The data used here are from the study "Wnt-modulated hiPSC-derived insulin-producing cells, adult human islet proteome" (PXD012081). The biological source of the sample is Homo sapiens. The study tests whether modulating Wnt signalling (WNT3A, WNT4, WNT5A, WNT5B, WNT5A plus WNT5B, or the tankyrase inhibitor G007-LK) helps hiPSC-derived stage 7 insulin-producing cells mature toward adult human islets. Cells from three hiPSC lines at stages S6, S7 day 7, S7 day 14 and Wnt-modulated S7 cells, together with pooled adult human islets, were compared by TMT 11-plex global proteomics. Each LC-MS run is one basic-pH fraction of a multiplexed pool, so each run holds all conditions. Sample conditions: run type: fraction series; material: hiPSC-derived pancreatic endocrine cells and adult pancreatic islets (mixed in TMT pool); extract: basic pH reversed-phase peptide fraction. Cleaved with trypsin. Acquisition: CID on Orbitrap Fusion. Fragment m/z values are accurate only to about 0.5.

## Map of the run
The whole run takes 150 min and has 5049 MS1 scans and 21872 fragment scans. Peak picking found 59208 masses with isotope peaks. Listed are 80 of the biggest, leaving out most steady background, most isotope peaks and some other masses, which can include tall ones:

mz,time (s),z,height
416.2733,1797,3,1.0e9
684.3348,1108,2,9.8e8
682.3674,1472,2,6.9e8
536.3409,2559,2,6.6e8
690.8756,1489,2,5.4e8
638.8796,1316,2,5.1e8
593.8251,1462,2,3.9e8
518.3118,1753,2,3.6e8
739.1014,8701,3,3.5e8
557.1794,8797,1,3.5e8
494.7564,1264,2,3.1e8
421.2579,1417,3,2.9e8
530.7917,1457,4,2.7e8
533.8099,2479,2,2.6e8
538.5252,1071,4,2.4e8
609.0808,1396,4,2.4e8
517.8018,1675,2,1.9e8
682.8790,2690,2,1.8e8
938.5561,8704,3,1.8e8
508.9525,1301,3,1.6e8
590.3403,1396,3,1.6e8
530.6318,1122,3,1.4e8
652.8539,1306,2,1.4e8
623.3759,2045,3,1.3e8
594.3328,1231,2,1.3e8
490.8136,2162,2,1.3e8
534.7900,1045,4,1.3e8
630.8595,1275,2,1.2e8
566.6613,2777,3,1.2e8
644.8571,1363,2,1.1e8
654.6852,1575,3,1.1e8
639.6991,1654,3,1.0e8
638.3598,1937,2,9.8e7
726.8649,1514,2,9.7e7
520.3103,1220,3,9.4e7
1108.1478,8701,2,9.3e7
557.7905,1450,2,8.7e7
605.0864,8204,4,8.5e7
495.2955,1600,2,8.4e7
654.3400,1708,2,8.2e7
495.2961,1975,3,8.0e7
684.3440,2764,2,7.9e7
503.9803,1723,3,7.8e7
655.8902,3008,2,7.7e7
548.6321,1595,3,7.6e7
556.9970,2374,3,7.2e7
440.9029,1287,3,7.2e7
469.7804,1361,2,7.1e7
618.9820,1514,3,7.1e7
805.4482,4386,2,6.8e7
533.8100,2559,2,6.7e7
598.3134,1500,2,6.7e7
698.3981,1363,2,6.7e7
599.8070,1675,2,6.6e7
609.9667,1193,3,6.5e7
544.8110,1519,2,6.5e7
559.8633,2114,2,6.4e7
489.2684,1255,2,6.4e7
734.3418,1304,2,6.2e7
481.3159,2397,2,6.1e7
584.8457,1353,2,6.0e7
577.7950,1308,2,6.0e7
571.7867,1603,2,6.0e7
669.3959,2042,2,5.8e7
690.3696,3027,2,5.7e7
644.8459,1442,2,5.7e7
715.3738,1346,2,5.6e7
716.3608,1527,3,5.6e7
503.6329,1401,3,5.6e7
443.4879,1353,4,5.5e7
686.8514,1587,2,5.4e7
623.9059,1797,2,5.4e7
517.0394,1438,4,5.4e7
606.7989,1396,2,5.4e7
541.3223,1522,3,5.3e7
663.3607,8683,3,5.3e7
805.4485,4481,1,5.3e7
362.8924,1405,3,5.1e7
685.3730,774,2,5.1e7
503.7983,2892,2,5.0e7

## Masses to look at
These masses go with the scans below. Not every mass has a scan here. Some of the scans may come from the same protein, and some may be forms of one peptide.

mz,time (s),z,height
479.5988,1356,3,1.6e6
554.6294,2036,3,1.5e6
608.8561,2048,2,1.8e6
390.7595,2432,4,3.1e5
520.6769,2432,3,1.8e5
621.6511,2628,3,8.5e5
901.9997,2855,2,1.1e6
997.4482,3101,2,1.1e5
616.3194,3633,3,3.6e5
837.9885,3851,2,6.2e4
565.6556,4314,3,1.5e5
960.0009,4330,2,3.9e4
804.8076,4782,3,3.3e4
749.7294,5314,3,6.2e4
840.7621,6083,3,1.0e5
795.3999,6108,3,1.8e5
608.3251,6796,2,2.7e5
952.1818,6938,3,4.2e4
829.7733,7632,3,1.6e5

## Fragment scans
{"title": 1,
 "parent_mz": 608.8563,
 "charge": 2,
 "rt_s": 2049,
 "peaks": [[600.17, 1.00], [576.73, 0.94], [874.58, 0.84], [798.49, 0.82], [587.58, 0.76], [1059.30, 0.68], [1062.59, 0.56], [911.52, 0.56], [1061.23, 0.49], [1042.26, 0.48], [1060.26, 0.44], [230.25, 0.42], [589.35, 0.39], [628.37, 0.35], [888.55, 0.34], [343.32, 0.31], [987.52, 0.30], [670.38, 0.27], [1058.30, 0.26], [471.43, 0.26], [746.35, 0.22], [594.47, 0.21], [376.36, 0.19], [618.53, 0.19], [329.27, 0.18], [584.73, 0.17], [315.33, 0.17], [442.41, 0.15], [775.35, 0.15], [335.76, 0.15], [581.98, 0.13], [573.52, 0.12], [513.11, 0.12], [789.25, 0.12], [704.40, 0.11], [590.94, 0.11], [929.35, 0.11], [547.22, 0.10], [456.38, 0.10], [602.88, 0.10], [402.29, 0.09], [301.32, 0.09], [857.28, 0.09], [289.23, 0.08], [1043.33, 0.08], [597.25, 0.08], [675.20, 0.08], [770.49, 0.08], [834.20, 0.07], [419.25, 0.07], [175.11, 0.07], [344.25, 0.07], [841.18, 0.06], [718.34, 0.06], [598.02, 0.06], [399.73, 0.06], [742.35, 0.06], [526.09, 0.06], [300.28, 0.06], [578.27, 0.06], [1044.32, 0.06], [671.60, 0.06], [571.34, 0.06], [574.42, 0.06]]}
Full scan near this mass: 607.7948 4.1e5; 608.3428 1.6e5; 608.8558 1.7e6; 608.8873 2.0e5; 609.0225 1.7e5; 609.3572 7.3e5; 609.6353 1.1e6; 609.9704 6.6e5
Proposed sequence: (+229.16)-LQQAQLMR
How sure: 0.90
Identified fragments:
mz,ion
175.11,y1+
289.23,y2-NH3+
315.33,a1+
343.32,b1+
402.29,y3-NH3+
419.25,y3+
471.43,b2+
547.22,y4+
571.34,a3+
600.17,p-H2O++
618.53,y5+
670.38,b4+
746.35,y6+
770.49,a5+
798.49,b5+
874.58,y7+
911.52,b6+

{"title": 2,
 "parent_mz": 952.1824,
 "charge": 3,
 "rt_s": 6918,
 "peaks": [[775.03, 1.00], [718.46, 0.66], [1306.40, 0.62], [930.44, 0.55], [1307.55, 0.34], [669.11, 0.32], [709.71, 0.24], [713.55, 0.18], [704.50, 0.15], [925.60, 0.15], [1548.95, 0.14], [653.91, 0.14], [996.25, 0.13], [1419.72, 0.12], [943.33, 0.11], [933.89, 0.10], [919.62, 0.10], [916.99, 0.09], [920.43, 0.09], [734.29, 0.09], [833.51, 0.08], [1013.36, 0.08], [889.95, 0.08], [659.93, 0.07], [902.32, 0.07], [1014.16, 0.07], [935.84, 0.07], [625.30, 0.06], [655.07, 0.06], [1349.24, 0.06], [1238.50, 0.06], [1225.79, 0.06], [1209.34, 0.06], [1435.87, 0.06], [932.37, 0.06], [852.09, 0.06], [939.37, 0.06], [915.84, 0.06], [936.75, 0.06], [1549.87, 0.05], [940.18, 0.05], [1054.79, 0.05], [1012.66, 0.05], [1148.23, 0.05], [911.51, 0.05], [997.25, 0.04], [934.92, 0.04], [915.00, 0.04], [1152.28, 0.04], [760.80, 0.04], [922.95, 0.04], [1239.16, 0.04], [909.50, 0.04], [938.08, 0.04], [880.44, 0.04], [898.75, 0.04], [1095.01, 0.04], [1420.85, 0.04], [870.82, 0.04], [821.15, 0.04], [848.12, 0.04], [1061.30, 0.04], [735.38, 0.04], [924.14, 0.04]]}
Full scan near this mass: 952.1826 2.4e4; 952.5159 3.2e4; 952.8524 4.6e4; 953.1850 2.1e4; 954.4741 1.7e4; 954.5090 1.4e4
Proposed sequence: (+229.16)-LK(+229.16)FQNC(+57.02)SVLPGGVYVSETQNR
How sure: 0.99
Identified fragments:
mz,ion
653.91,y12++
669.11,b7++
718.46,b8++
734.29,y6+
735.38,y6+ M+1
775.03,b9++
833.51,y7+
852.09,b11++
880.44,b12++
930.44,b13++
996.25,y8+
997.25,y8+ M+1
1061.30,b15++
1306.40,y12+
1307.55,y12+ M+1
1419.72,y13+
1420.85,y13+ M+1
1435.87,b8+
1548.95,b9+
1549.87,b9+ M+1

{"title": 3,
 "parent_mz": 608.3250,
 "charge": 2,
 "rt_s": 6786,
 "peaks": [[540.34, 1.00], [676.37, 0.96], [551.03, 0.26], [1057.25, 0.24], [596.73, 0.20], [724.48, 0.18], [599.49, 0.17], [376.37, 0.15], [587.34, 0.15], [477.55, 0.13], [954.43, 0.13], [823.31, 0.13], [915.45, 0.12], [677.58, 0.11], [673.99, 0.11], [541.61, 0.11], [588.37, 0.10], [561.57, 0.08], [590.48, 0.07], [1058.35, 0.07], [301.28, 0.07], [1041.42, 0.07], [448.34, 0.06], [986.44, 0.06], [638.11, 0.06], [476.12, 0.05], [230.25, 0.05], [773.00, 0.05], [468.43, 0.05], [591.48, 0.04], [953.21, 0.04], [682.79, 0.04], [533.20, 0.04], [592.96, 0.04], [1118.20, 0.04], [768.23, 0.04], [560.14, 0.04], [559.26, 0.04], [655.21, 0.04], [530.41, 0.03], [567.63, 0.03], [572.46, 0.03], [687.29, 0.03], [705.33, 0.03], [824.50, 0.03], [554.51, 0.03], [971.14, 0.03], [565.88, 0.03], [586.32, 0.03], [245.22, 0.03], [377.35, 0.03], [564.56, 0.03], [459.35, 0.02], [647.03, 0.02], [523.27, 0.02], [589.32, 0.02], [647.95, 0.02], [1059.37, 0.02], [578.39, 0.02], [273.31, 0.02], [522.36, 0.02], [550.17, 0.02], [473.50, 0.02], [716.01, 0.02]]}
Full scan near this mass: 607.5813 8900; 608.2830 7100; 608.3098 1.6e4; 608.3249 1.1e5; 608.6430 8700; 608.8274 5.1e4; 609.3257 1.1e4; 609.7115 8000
Proposed sequence: (+229.16)-AFIDFMSR
How sure: 0.99
Identified fragments:
mz,ion
245.22,y2-NH3+
273.31,a1+
301.28,b1+
448.34,b2+
522.36,y4-H2O+
523.27,y4-NH3+
540.34,y4+
599.49,p-H2O++
655.21,y5+
676.37,b4+
768.23,y6+
823.31,b5+
824.50,b5+ M+1
915.45,y7+
954.43,b6+
1041.42,b7+

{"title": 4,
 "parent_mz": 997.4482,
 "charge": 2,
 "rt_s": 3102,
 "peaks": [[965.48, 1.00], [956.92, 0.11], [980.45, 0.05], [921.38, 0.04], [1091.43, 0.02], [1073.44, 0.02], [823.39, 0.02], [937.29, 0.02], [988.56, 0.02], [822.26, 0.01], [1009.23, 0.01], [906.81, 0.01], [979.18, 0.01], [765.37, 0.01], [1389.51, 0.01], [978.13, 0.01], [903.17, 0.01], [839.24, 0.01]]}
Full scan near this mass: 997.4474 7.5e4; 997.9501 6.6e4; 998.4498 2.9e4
Proposed sequence: (+229.16)-NNFC(+57.02)GVGIC(+57.02)YGSM(+15.99)NR
How sure: 0.90
Identified fragments:
mz,ion
921.38,b6+
1091.43,b8+

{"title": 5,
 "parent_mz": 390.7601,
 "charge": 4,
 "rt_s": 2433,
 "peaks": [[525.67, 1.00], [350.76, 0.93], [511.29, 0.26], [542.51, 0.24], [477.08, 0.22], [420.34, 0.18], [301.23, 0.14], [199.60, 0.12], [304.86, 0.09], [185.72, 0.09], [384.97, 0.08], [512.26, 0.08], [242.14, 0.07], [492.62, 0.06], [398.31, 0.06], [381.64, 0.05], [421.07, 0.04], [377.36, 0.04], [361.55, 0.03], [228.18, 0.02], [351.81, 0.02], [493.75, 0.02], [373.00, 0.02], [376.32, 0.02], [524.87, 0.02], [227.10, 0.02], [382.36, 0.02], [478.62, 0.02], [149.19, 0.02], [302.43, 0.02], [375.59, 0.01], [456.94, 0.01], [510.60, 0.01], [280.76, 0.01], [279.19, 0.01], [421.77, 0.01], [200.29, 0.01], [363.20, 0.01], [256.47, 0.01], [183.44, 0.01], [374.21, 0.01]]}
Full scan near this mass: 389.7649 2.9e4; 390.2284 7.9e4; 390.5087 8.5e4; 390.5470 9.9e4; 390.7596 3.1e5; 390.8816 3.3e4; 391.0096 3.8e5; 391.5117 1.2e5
Proposed sequence: (+229.16)-APLPLGHIK(+229.16)R
How sure: 0.98
Identified fragments:
mz,ion
199.60,b2++
301.23,b1+
304.86,b4++
350.76,y7+++
361.55,b5++
398.31,b2+
420.34,y5++
477.08,y6++
511.29,b3+
512.26,b3+ M+1
525.67,y7++

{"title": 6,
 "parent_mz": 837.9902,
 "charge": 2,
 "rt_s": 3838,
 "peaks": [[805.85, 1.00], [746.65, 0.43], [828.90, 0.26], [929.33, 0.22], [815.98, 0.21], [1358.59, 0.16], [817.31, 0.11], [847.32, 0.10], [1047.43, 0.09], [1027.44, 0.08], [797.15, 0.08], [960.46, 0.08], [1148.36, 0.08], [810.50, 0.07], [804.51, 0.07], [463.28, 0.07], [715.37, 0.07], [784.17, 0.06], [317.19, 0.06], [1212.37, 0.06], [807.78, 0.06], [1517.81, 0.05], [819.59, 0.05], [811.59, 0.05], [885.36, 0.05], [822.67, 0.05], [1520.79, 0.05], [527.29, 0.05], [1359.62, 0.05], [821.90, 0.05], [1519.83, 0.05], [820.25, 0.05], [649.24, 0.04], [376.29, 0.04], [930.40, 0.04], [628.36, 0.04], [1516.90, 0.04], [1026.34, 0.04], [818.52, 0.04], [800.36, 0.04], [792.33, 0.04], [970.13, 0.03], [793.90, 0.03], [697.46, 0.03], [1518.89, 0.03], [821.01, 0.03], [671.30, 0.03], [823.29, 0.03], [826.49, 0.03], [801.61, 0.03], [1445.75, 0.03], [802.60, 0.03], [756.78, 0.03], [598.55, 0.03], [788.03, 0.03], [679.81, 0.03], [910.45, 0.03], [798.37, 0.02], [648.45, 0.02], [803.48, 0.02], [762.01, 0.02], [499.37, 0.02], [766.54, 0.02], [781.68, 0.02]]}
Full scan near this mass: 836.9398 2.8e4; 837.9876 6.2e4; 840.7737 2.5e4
Proposed sequence: (+229.16)-SPITSLTPGESK(+229.16)
How sure: 0.99
Identified fragments:
mz,ion
317.19,b1+
376.29,y1+
463.28,y2+
499.37,a3+
527.29,b3+
628.36,b4+
649.24,y4+
679.81,y11++
715.37,b5+
746.65,y5+
800.36,a6+
810.50,b6-H2O+
828.90,p-H2O++
847.32,y6+
929.33,b7+
930.40,b7+ M+1
960.46,y7+
1026.34,b8+
1047.43,y8+
1358.59,y11+
1359.62,y11+ M+1

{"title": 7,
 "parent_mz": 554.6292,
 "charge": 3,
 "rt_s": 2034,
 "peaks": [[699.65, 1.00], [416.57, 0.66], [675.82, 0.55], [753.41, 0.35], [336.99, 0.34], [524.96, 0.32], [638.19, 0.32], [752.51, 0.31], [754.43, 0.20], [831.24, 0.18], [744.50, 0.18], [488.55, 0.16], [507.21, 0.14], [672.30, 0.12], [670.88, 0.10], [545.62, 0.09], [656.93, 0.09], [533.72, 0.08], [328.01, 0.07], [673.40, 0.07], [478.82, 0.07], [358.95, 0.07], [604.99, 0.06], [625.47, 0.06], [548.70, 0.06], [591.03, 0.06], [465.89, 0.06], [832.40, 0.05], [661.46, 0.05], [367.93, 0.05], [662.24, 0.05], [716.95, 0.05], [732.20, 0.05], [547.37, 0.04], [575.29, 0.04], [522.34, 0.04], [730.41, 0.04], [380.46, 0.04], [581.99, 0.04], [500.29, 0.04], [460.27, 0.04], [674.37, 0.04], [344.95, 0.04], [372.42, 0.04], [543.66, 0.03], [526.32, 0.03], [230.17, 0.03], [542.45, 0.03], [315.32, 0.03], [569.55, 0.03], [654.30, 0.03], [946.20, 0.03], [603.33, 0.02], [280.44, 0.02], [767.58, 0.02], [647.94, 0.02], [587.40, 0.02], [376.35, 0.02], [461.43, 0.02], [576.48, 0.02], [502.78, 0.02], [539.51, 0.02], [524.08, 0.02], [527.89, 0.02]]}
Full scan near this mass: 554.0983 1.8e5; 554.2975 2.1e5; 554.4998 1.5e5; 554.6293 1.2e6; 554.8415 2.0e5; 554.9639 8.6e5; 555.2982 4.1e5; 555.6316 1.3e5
Proposed sequence: (+229.16)-K(+229.16)EDVYSC(+57.02)FR
How sure: 0.99
Identified fragments:
mz,ion
416.57,y6++ or b3++
547.37,b5++
587.40,b1+
591.03,b6++
670.88,b7++
732.20,y5+
744.50,b8++
831.24,y6+
832.40,y6+ M+1

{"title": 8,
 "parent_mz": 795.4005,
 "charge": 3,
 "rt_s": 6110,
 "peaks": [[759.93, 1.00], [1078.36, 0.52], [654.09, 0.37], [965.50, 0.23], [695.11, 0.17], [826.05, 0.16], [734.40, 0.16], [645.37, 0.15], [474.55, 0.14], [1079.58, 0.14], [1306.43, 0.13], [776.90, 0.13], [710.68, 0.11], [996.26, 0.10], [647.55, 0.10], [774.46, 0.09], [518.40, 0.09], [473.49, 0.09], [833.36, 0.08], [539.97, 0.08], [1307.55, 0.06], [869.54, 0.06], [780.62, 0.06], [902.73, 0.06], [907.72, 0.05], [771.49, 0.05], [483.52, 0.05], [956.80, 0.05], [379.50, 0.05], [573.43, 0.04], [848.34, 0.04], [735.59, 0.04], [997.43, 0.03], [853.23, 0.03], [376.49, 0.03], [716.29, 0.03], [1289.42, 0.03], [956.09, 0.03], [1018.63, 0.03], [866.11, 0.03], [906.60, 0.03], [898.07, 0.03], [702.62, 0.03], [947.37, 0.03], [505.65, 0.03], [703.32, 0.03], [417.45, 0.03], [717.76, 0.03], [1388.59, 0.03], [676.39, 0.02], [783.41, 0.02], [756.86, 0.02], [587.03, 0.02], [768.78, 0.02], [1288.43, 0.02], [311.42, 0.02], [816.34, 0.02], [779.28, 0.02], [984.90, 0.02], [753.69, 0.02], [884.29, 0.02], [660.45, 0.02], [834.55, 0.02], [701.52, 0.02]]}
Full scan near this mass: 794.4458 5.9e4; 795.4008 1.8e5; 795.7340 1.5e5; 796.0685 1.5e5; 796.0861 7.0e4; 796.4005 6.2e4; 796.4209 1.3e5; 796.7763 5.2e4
Relative to scan 2, this peptide measures about 470.35 Da lighter. Shared peaks include scan 2's y6+, y7+, y12+ and y12++. Moved by the same mass, divided by the ion's charge: that scan's b8+ to 965.50 (b6+ here), b9+ to 1078.36 (b7+ here), b13++ to 695.11 (b11++ here), b15++ to 826.05 (b13++ here).
Proposed sequence: (+229.16)-FQNC(+57.02)SVLPGGVYVSETQNR
How sure: 0.99
Identified fragments:
mz,ion
518.40,y4+
647.55,y5+
654.09,y12++
695.11,b11++
710.68,y13++
716.29,y6-H2O+
734.40,y6+
735.59,y6+ M+1
759.93,y14++
779.28,b4+
816.34,y7-NH3+
826.05,b13++
833.36,y7+
834.55,y7+ M+1
848.34,b5-H2O+
869.54,b14++
947.37,b6-H2O+
965.50,b6+
996.26,y8+ or y18-NH3++
1078.36,b7+
1306.43,y12+
1307.55,y12+ M+1
1388.59,b11+

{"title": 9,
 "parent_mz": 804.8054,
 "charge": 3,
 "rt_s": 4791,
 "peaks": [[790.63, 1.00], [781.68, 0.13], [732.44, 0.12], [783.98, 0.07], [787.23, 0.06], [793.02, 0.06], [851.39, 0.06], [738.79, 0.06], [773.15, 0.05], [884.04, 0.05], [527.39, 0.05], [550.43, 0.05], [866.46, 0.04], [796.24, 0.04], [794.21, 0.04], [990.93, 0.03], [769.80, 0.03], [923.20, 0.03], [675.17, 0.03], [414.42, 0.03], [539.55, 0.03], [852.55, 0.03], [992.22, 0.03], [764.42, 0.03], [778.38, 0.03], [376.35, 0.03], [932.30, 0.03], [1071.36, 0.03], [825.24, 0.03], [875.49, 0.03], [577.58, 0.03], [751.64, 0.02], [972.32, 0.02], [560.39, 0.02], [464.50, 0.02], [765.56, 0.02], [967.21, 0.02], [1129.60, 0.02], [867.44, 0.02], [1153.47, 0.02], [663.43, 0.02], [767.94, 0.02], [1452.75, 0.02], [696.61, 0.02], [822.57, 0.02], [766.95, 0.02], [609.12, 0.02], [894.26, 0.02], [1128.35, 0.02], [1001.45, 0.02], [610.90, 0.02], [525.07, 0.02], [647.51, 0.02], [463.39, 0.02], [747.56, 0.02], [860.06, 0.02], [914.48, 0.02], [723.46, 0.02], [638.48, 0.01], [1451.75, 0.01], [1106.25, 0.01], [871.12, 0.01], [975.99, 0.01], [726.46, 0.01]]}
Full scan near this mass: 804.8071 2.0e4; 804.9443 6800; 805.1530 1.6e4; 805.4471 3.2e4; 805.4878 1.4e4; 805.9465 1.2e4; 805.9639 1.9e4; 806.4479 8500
Proposed sequence: (+229.16)-TK(+229.16)FNVATQNVSTLSSK(+229.16)
How sure: 0.99
Identified fragments:
mz,ion
376.35,y1+
550.43,y3+
560.39,b6++
663.43,y4+
764.42,y5+
781.68,b10++
825.24,b11++
851.39,y6+
852.55,y6+ M+1
875.49,b12++

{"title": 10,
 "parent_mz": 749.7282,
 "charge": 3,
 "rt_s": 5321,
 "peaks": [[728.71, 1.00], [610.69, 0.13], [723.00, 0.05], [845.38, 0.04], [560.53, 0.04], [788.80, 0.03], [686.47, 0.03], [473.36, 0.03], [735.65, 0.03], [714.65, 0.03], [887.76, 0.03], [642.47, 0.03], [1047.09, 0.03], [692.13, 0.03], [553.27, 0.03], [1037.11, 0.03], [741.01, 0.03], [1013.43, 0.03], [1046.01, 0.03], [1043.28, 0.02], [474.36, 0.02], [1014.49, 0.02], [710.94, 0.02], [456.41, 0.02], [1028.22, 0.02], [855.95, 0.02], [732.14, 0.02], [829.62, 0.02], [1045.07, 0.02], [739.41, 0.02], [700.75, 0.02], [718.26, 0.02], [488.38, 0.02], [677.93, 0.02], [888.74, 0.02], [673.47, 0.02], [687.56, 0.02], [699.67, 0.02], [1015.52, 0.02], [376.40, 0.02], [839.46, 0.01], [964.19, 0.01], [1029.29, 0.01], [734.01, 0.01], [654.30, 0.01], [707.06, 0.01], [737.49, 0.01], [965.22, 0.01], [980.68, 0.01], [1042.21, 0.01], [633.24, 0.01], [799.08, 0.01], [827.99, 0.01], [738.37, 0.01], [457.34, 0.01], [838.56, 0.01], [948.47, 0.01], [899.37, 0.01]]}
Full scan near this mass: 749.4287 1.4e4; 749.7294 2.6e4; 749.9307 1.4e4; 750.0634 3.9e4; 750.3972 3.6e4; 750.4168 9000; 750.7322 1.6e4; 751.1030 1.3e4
Proposed sequence: (+229.16)-FK(+229.16)LQEDYDM(+15.99)ESVLR
How sure: 0.90
Identified fragments:
mz,ion
456.41,y4-H2O+
610.69,b6++
887.76,b10++
1037.11,b13++

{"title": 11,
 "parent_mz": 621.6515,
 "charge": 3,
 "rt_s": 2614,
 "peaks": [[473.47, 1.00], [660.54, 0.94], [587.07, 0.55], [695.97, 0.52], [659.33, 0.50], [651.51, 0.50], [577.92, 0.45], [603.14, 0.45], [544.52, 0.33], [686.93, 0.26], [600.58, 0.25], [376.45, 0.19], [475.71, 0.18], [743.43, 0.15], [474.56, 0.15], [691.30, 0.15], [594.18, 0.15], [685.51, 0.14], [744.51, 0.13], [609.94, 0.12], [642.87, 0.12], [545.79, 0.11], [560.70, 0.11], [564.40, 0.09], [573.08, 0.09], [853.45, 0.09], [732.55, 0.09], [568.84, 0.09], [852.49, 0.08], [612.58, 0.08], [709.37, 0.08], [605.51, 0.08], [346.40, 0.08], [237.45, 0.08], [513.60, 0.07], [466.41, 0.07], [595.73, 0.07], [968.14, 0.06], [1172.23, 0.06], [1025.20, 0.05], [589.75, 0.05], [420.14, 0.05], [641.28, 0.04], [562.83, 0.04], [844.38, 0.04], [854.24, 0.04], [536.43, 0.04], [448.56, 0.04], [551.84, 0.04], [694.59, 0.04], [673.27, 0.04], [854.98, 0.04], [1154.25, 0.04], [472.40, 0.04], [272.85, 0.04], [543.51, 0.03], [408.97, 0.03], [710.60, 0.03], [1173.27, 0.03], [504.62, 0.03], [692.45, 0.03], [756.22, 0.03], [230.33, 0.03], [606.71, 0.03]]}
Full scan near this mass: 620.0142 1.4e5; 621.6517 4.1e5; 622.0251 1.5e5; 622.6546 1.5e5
Proposed sequence: (+229.16)-EGENPPDGFM(+15.99)APK(+229.16)
How sure: 0.99
Identified fragments:
mz,ion
237.45,y2++
272.85,y3++
346.40,y4++
376.45,y1+
448.56,y6++
473.47,y2+
474.56,y2+ M+1
513.60,b8++
544.52,y3+
577.92,b9-H2O++
587.07,b9++
594.18,y9-H2O++
603.14,y9++
659.33,b4+
686.93,b11-H2O++
691.30,y4+
692.45,y4+ M+1
695.97,b11++
853.45,b6+

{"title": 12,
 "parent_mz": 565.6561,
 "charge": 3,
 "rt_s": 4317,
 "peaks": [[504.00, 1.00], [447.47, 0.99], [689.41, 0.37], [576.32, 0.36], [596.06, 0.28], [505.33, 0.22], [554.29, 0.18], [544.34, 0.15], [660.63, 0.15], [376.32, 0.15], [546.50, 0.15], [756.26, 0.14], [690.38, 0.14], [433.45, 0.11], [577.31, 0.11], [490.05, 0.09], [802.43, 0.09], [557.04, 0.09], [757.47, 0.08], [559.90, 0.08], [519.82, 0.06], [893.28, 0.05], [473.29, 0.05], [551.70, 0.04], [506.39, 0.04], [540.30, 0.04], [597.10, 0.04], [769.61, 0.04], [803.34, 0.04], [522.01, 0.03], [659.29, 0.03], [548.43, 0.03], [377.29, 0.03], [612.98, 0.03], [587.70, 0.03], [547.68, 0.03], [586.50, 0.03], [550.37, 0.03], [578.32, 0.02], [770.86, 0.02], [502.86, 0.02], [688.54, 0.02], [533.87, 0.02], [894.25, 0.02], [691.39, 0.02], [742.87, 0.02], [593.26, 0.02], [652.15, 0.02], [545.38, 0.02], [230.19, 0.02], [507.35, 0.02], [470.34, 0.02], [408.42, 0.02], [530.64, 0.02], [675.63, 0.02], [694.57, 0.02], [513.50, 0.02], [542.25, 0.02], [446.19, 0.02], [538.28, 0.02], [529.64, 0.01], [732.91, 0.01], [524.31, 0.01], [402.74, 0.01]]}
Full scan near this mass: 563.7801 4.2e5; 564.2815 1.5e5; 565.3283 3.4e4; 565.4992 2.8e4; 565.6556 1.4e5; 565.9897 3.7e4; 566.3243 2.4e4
Proposed sequence: (+229.16)-AEYYHLLAEK(+229.16)
How sure: 0.99
Identified fragments:
mz,ion
376.32,y1+
377.29,y1+ M+1
447.47,b5++
504.00,b6++
505.33,y2+
506.39,y2+ M+1
576.32,y3+
577.31,y3+ M+1
593.26,b3+
596.06,b8++
660.63,b9++
689.41,y4+
690.38,y4+ M+1
756.26,b4+
802.43,y5+
803.34,y5+ M+1
893.28,b5+
894.25,b5+ M+1

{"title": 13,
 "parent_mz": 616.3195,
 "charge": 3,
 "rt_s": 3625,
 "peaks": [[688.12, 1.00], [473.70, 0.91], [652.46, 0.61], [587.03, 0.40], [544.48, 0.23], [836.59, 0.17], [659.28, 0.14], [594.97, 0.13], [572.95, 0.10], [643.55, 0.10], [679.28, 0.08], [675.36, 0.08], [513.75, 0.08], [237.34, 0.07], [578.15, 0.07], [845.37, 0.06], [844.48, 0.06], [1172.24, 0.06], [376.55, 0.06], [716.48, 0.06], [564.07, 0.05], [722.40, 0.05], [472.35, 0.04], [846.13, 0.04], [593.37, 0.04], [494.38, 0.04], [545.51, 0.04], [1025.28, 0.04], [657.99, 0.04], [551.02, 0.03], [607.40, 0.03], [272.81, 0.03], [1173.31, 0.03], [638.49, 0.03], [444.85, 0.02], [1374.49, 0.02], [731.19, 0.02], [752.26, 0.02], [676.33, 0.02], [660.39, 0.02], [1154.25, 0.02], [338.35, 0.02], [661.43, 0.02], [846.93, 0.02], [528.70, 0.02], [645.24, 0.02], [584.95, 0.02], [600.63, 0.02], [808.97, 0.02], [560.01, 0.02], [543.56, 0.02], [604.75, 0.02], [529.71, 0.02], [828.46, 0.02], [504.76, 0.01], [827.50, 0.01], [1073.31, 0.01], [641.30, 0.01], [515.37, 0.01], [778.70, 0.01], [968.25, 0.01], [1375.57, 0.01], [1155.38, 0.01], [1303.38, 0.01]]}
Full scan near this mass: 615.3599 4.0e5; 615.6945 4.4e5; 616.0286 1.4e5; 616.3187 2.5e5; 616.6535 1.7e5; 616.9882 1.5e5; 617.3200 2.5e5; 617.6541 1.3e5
Relative to scan 11, the neutral mass is about 16.00 Da lighter. The peaks in common include scan 11's b4+, b9++, y2+, y2++, y3+ and y3++. Moved by the same mass, divided by the ion's charge: scan 11's b11++ to 688.12, y4+ to 675.36, y9++ to 594.97.
Proposed sequence: (+229.16)-EGENPPDGFMAPK(+229.16)
How sure: 0.99
Identified fragments:
mz,ion
237.34,y2++
272.81,y3++
473.70,y2+
544.48,y3+
545.51,y3+ M+1
587.03,b9++
594.97,y9++
643.55,b10-H2O++ or y10-NH3++
659.28,b4+
660.39,b4+ M+1
675.36,y4+
676.33,y4+ M+1
679.28,b11-H2O++ or b11-NH3++
688.12,b11++
716.48,y11++
1374.49,b11+
1375.57,b11+ M+1

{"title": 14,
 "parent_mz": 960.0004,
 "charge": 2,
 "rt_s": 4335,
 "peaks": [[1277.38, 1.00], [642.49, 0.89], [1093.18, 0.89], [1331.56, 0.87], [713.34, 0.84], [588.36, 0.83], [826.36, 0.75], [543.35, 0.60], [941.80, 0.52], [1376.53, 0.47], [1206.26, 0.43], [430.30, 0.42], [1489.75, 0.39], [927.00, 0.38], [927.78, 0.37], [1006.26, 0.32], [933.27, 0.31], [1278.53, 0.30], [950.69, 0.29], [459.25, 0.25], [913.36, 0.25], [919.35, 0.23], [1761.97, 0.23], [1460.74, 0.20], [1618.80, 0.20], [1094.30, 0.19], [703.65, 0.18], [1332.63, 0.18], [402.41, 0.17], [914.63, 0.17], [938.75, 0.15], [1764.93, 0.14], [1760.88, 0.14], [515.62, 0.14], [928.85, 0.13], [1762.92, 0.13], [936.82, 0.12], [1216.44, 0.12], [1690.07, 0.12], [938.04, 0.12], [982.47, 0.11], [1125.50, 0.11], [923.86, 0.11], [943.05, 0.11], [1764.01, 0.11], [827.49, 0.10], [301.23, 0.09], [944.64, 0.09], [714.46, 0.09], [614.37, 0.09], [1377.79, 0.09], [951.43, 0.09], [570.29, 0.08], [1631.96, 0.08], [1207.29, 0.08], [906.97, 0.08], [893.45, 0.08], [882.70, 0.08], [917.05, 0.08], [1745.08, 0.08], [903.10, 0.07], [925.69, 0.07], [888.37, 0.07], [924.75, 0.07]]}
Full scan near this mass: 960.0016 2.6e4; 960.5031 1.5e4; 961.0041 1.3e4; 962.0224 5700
Proposed sequence: (+229.16)-AELVAISSSEDEGNLR
How sure: 0.99
Identified fragments:
mz,ion
301.23,b1+
402.41,y3+ or a2+
430.30,b2+
459.25,y4+
543.35,b3+
570.29,y5-H2O+
588.36,y5+
614.37,a4+
642.49,b4+
713.34,b5+
714.46,b5+ M+1
826.36,b6+
827.49,b6+ M+1
913.36,b7+
919.35,y8+
950.69,p-H2O++
982.47,b8-H2O+
1006.26,y9+
1093.18,y10+
1094.30,y10+ M+1
1206.26,y11+
1207.29,y11+ M+1
1216.44,b10+
1277.38,y12+
1278.53,y12+ M+1
1331.56,b11+
1332.63,b11+ M+1
1376.53,y13+
1460.74,b12+
1489.75,y14+
1618.80,y15+
1631.96,b14+
1745.08,b15+

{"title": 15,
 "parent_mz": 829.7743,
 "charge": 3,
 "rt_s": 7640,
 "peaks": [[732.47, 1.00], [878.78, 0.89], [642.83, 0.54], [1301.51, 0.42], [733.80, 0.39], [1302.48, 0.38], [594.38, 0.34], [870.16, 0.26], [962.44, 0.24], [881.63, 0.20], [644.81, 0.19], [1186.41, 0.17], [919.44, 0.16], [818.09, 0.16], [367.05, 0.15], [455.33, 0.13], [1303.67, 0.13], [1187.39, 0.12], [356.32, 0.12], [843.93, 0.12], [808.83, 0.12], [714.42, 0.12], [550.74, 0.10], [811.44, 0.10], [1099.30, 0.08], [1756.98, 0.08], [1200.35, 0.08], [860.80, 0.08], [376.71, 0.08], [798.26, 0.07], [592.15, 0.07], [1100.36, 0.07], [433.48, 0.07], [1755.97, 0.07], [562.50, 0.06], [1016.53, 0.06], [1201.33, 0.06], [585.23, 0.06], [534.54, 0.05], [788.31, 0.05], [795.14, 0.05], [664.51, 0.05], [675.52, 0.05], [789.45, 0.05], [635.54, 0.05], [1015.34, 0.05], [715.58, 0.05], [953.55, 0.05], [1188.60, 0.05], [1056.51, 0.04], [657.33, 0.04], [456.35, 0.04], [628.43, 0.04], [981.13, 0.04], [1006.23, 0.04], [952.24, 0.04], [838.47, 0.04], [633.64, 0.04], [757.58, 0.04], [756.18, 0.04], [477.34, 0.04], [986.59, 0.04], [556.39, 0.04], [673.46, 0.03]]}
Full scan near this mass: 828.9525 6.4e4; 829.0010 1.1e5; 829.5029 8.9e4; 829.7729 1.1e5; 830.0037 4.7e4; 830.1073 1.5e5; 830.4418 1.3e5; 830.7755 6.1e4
Proposed sequence: (+229.16)-SFSLSSNFTTPEEVPTGTK(+229.16)
How sure: 0.99
Identified fragments:
mz,ion
367.05,y5++ or b5-H2O++
477.34,y2+
644.81,y10++
714.42,y5-H2O+
715.58,y5-H2O+ M+1
732.47,y5+
838.47,b6+
878.78,b14++
952.24,b7+
1056.51,b18++
1099.30,b8+
1100.36,b8+ M+1
1186.41,y9+
1187.39,y9+ M+1
1200.35,b9+
1201.33,b9+ M+1
1301.51,b10+
1302.48,b10+ M+1

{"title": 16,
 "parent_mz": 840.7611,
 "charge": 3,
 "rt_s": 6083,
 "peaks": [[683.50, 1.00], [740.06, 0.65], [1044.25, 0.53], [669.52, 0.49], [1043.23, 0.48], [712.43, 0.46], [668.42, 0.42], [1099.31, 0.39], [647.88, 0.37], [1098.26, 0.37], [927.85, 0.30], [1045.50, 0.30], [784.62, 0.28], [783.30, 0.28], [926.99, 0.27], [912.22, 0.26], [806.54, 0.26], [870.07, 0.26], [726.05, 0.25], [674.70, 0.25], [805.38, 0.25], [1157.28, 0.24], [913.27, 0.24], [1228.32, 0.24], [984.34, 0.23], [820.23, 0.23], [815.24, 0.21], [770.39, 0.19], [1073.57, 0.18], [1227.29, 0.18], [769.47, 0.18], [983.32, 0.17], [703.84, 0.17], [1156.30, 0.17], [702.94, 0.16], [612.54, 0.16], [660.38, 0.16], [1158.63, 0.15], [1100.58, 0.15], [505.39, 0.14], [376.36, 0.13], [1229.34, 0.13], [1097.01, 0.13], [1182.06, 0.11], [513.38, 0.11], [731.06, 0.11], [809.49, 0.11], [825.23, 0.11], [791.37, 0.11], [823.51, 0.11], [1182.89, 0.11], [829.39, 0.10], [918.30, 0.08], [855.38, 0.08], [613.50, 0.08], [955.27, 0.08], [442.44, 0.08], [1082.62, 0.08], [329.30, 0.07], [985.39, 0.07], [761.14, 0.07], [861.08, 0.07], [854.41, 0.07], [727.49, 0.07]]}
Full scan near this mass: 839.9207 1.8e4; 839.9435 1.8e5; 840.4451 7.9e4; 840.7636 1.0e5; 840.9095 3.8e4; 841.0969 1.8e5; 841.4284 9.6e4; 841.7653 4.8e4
Proposed sequence: (+229.16)-VLAVNQEN(+0.98)EHLMEDYEK(+229.16)
How sure: 0.65
Lower-ranked matches: (+229.16)-VLAVN(+0.98)QENEHLMEDYEK(+229.16), 0.20
Same sequence; the site is what is uncertain.
Identified fragments, assuming the first:
mz,ion
668.42,y3+
769.47,y10++
783.30,y4+
854.41,b6+
912.22,y5+
926.99,b14++
983.32,b7+
1043.23,y6+
1098.26,b8+
1156.30,y7+
1227.29,b9+

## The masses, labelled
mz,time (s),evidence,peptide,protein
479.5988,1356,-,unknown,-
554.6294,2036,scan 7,(+229.16)-K(+229.16)EDVYSC(+57.02)FR,GNPAT
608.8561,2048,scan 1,(+229.16)-LQQAQLMR,CREBBP
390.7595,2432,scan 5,(+229.16)-APLPLGHIK(+229.16)R,LTA4H
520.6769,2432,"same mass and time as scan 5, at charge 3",(+229.16)-APLPLGHIK(+229.16)R,LTA4H
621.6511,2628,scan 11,(+229.16)-EGENPPDGFM(+15.99)APK(+229.16),PAPSS2
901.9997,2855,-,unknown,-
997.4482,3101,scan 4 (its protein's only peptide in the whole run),(+229.16)-NNFC(+57.02)GVGIC(+57.02)YGSM(+15.99)NR,TRIM25 (rests on one peptide)
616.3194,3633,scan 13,(+229.16)-EGENPPDGFMAPK(+229.16),PAPSS2
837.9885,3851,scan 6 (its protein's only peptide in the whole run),(+229.16)-SPITSLTPGESK(+229.16),SYT11 (rests on one peptide)
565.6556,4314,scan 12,(+229.16)-AEYYHLLAEK(+229.16),EP300
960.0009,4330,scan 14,(+229.16)-AELVAISSSEDEGNLR,MACF1
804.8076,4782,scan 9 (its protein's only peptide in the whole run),(+229.16)-TK(+229.16)FNVATQNVSTLSSK(+229.16),SENP5 (rests on one peptide)
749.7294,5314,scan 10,(+229.16)-FK(+229.16)LQEDYDM(+15.99)ESVLR,SERPINB9
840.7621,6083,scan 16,(+229.16)-VLAVNQEN(+0.98)EHLMEDYEK(+229.16) (site uncertain),ACTN4
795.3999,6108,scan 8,(+229.16)-FQNC(+57.02)SVLPGGVYVSETQNR,NUP160
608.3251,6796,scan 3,(+229.16)-AFIDFMSR,ACTN4 (or a close relative)
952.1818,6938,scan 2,(+229.16)-LK(+229.16)FQNC(+57.02)SVLPGGVYVSETQNR,NUP160
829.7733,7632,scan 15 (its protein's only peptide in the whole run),(+229.16)-SFSLSSNFTTPEEVPTGTK(+229.16),ZKSCAN1 (rests on one peptide)

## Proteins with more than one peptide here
- Scans 2 and 8: 2 peptides of Nuclear pore complex protein Nup160 (NUP160, Q12769). These scans cover residues 130-150 of its 1436 residues.
- Scans 3 and 16: 2 peptides of Alpha-actinin-4 (ACTN4, O43707). These scans cover residues 284-300 and 830-837 of its 911 residues. 1 of the peptides could also come from a close relative.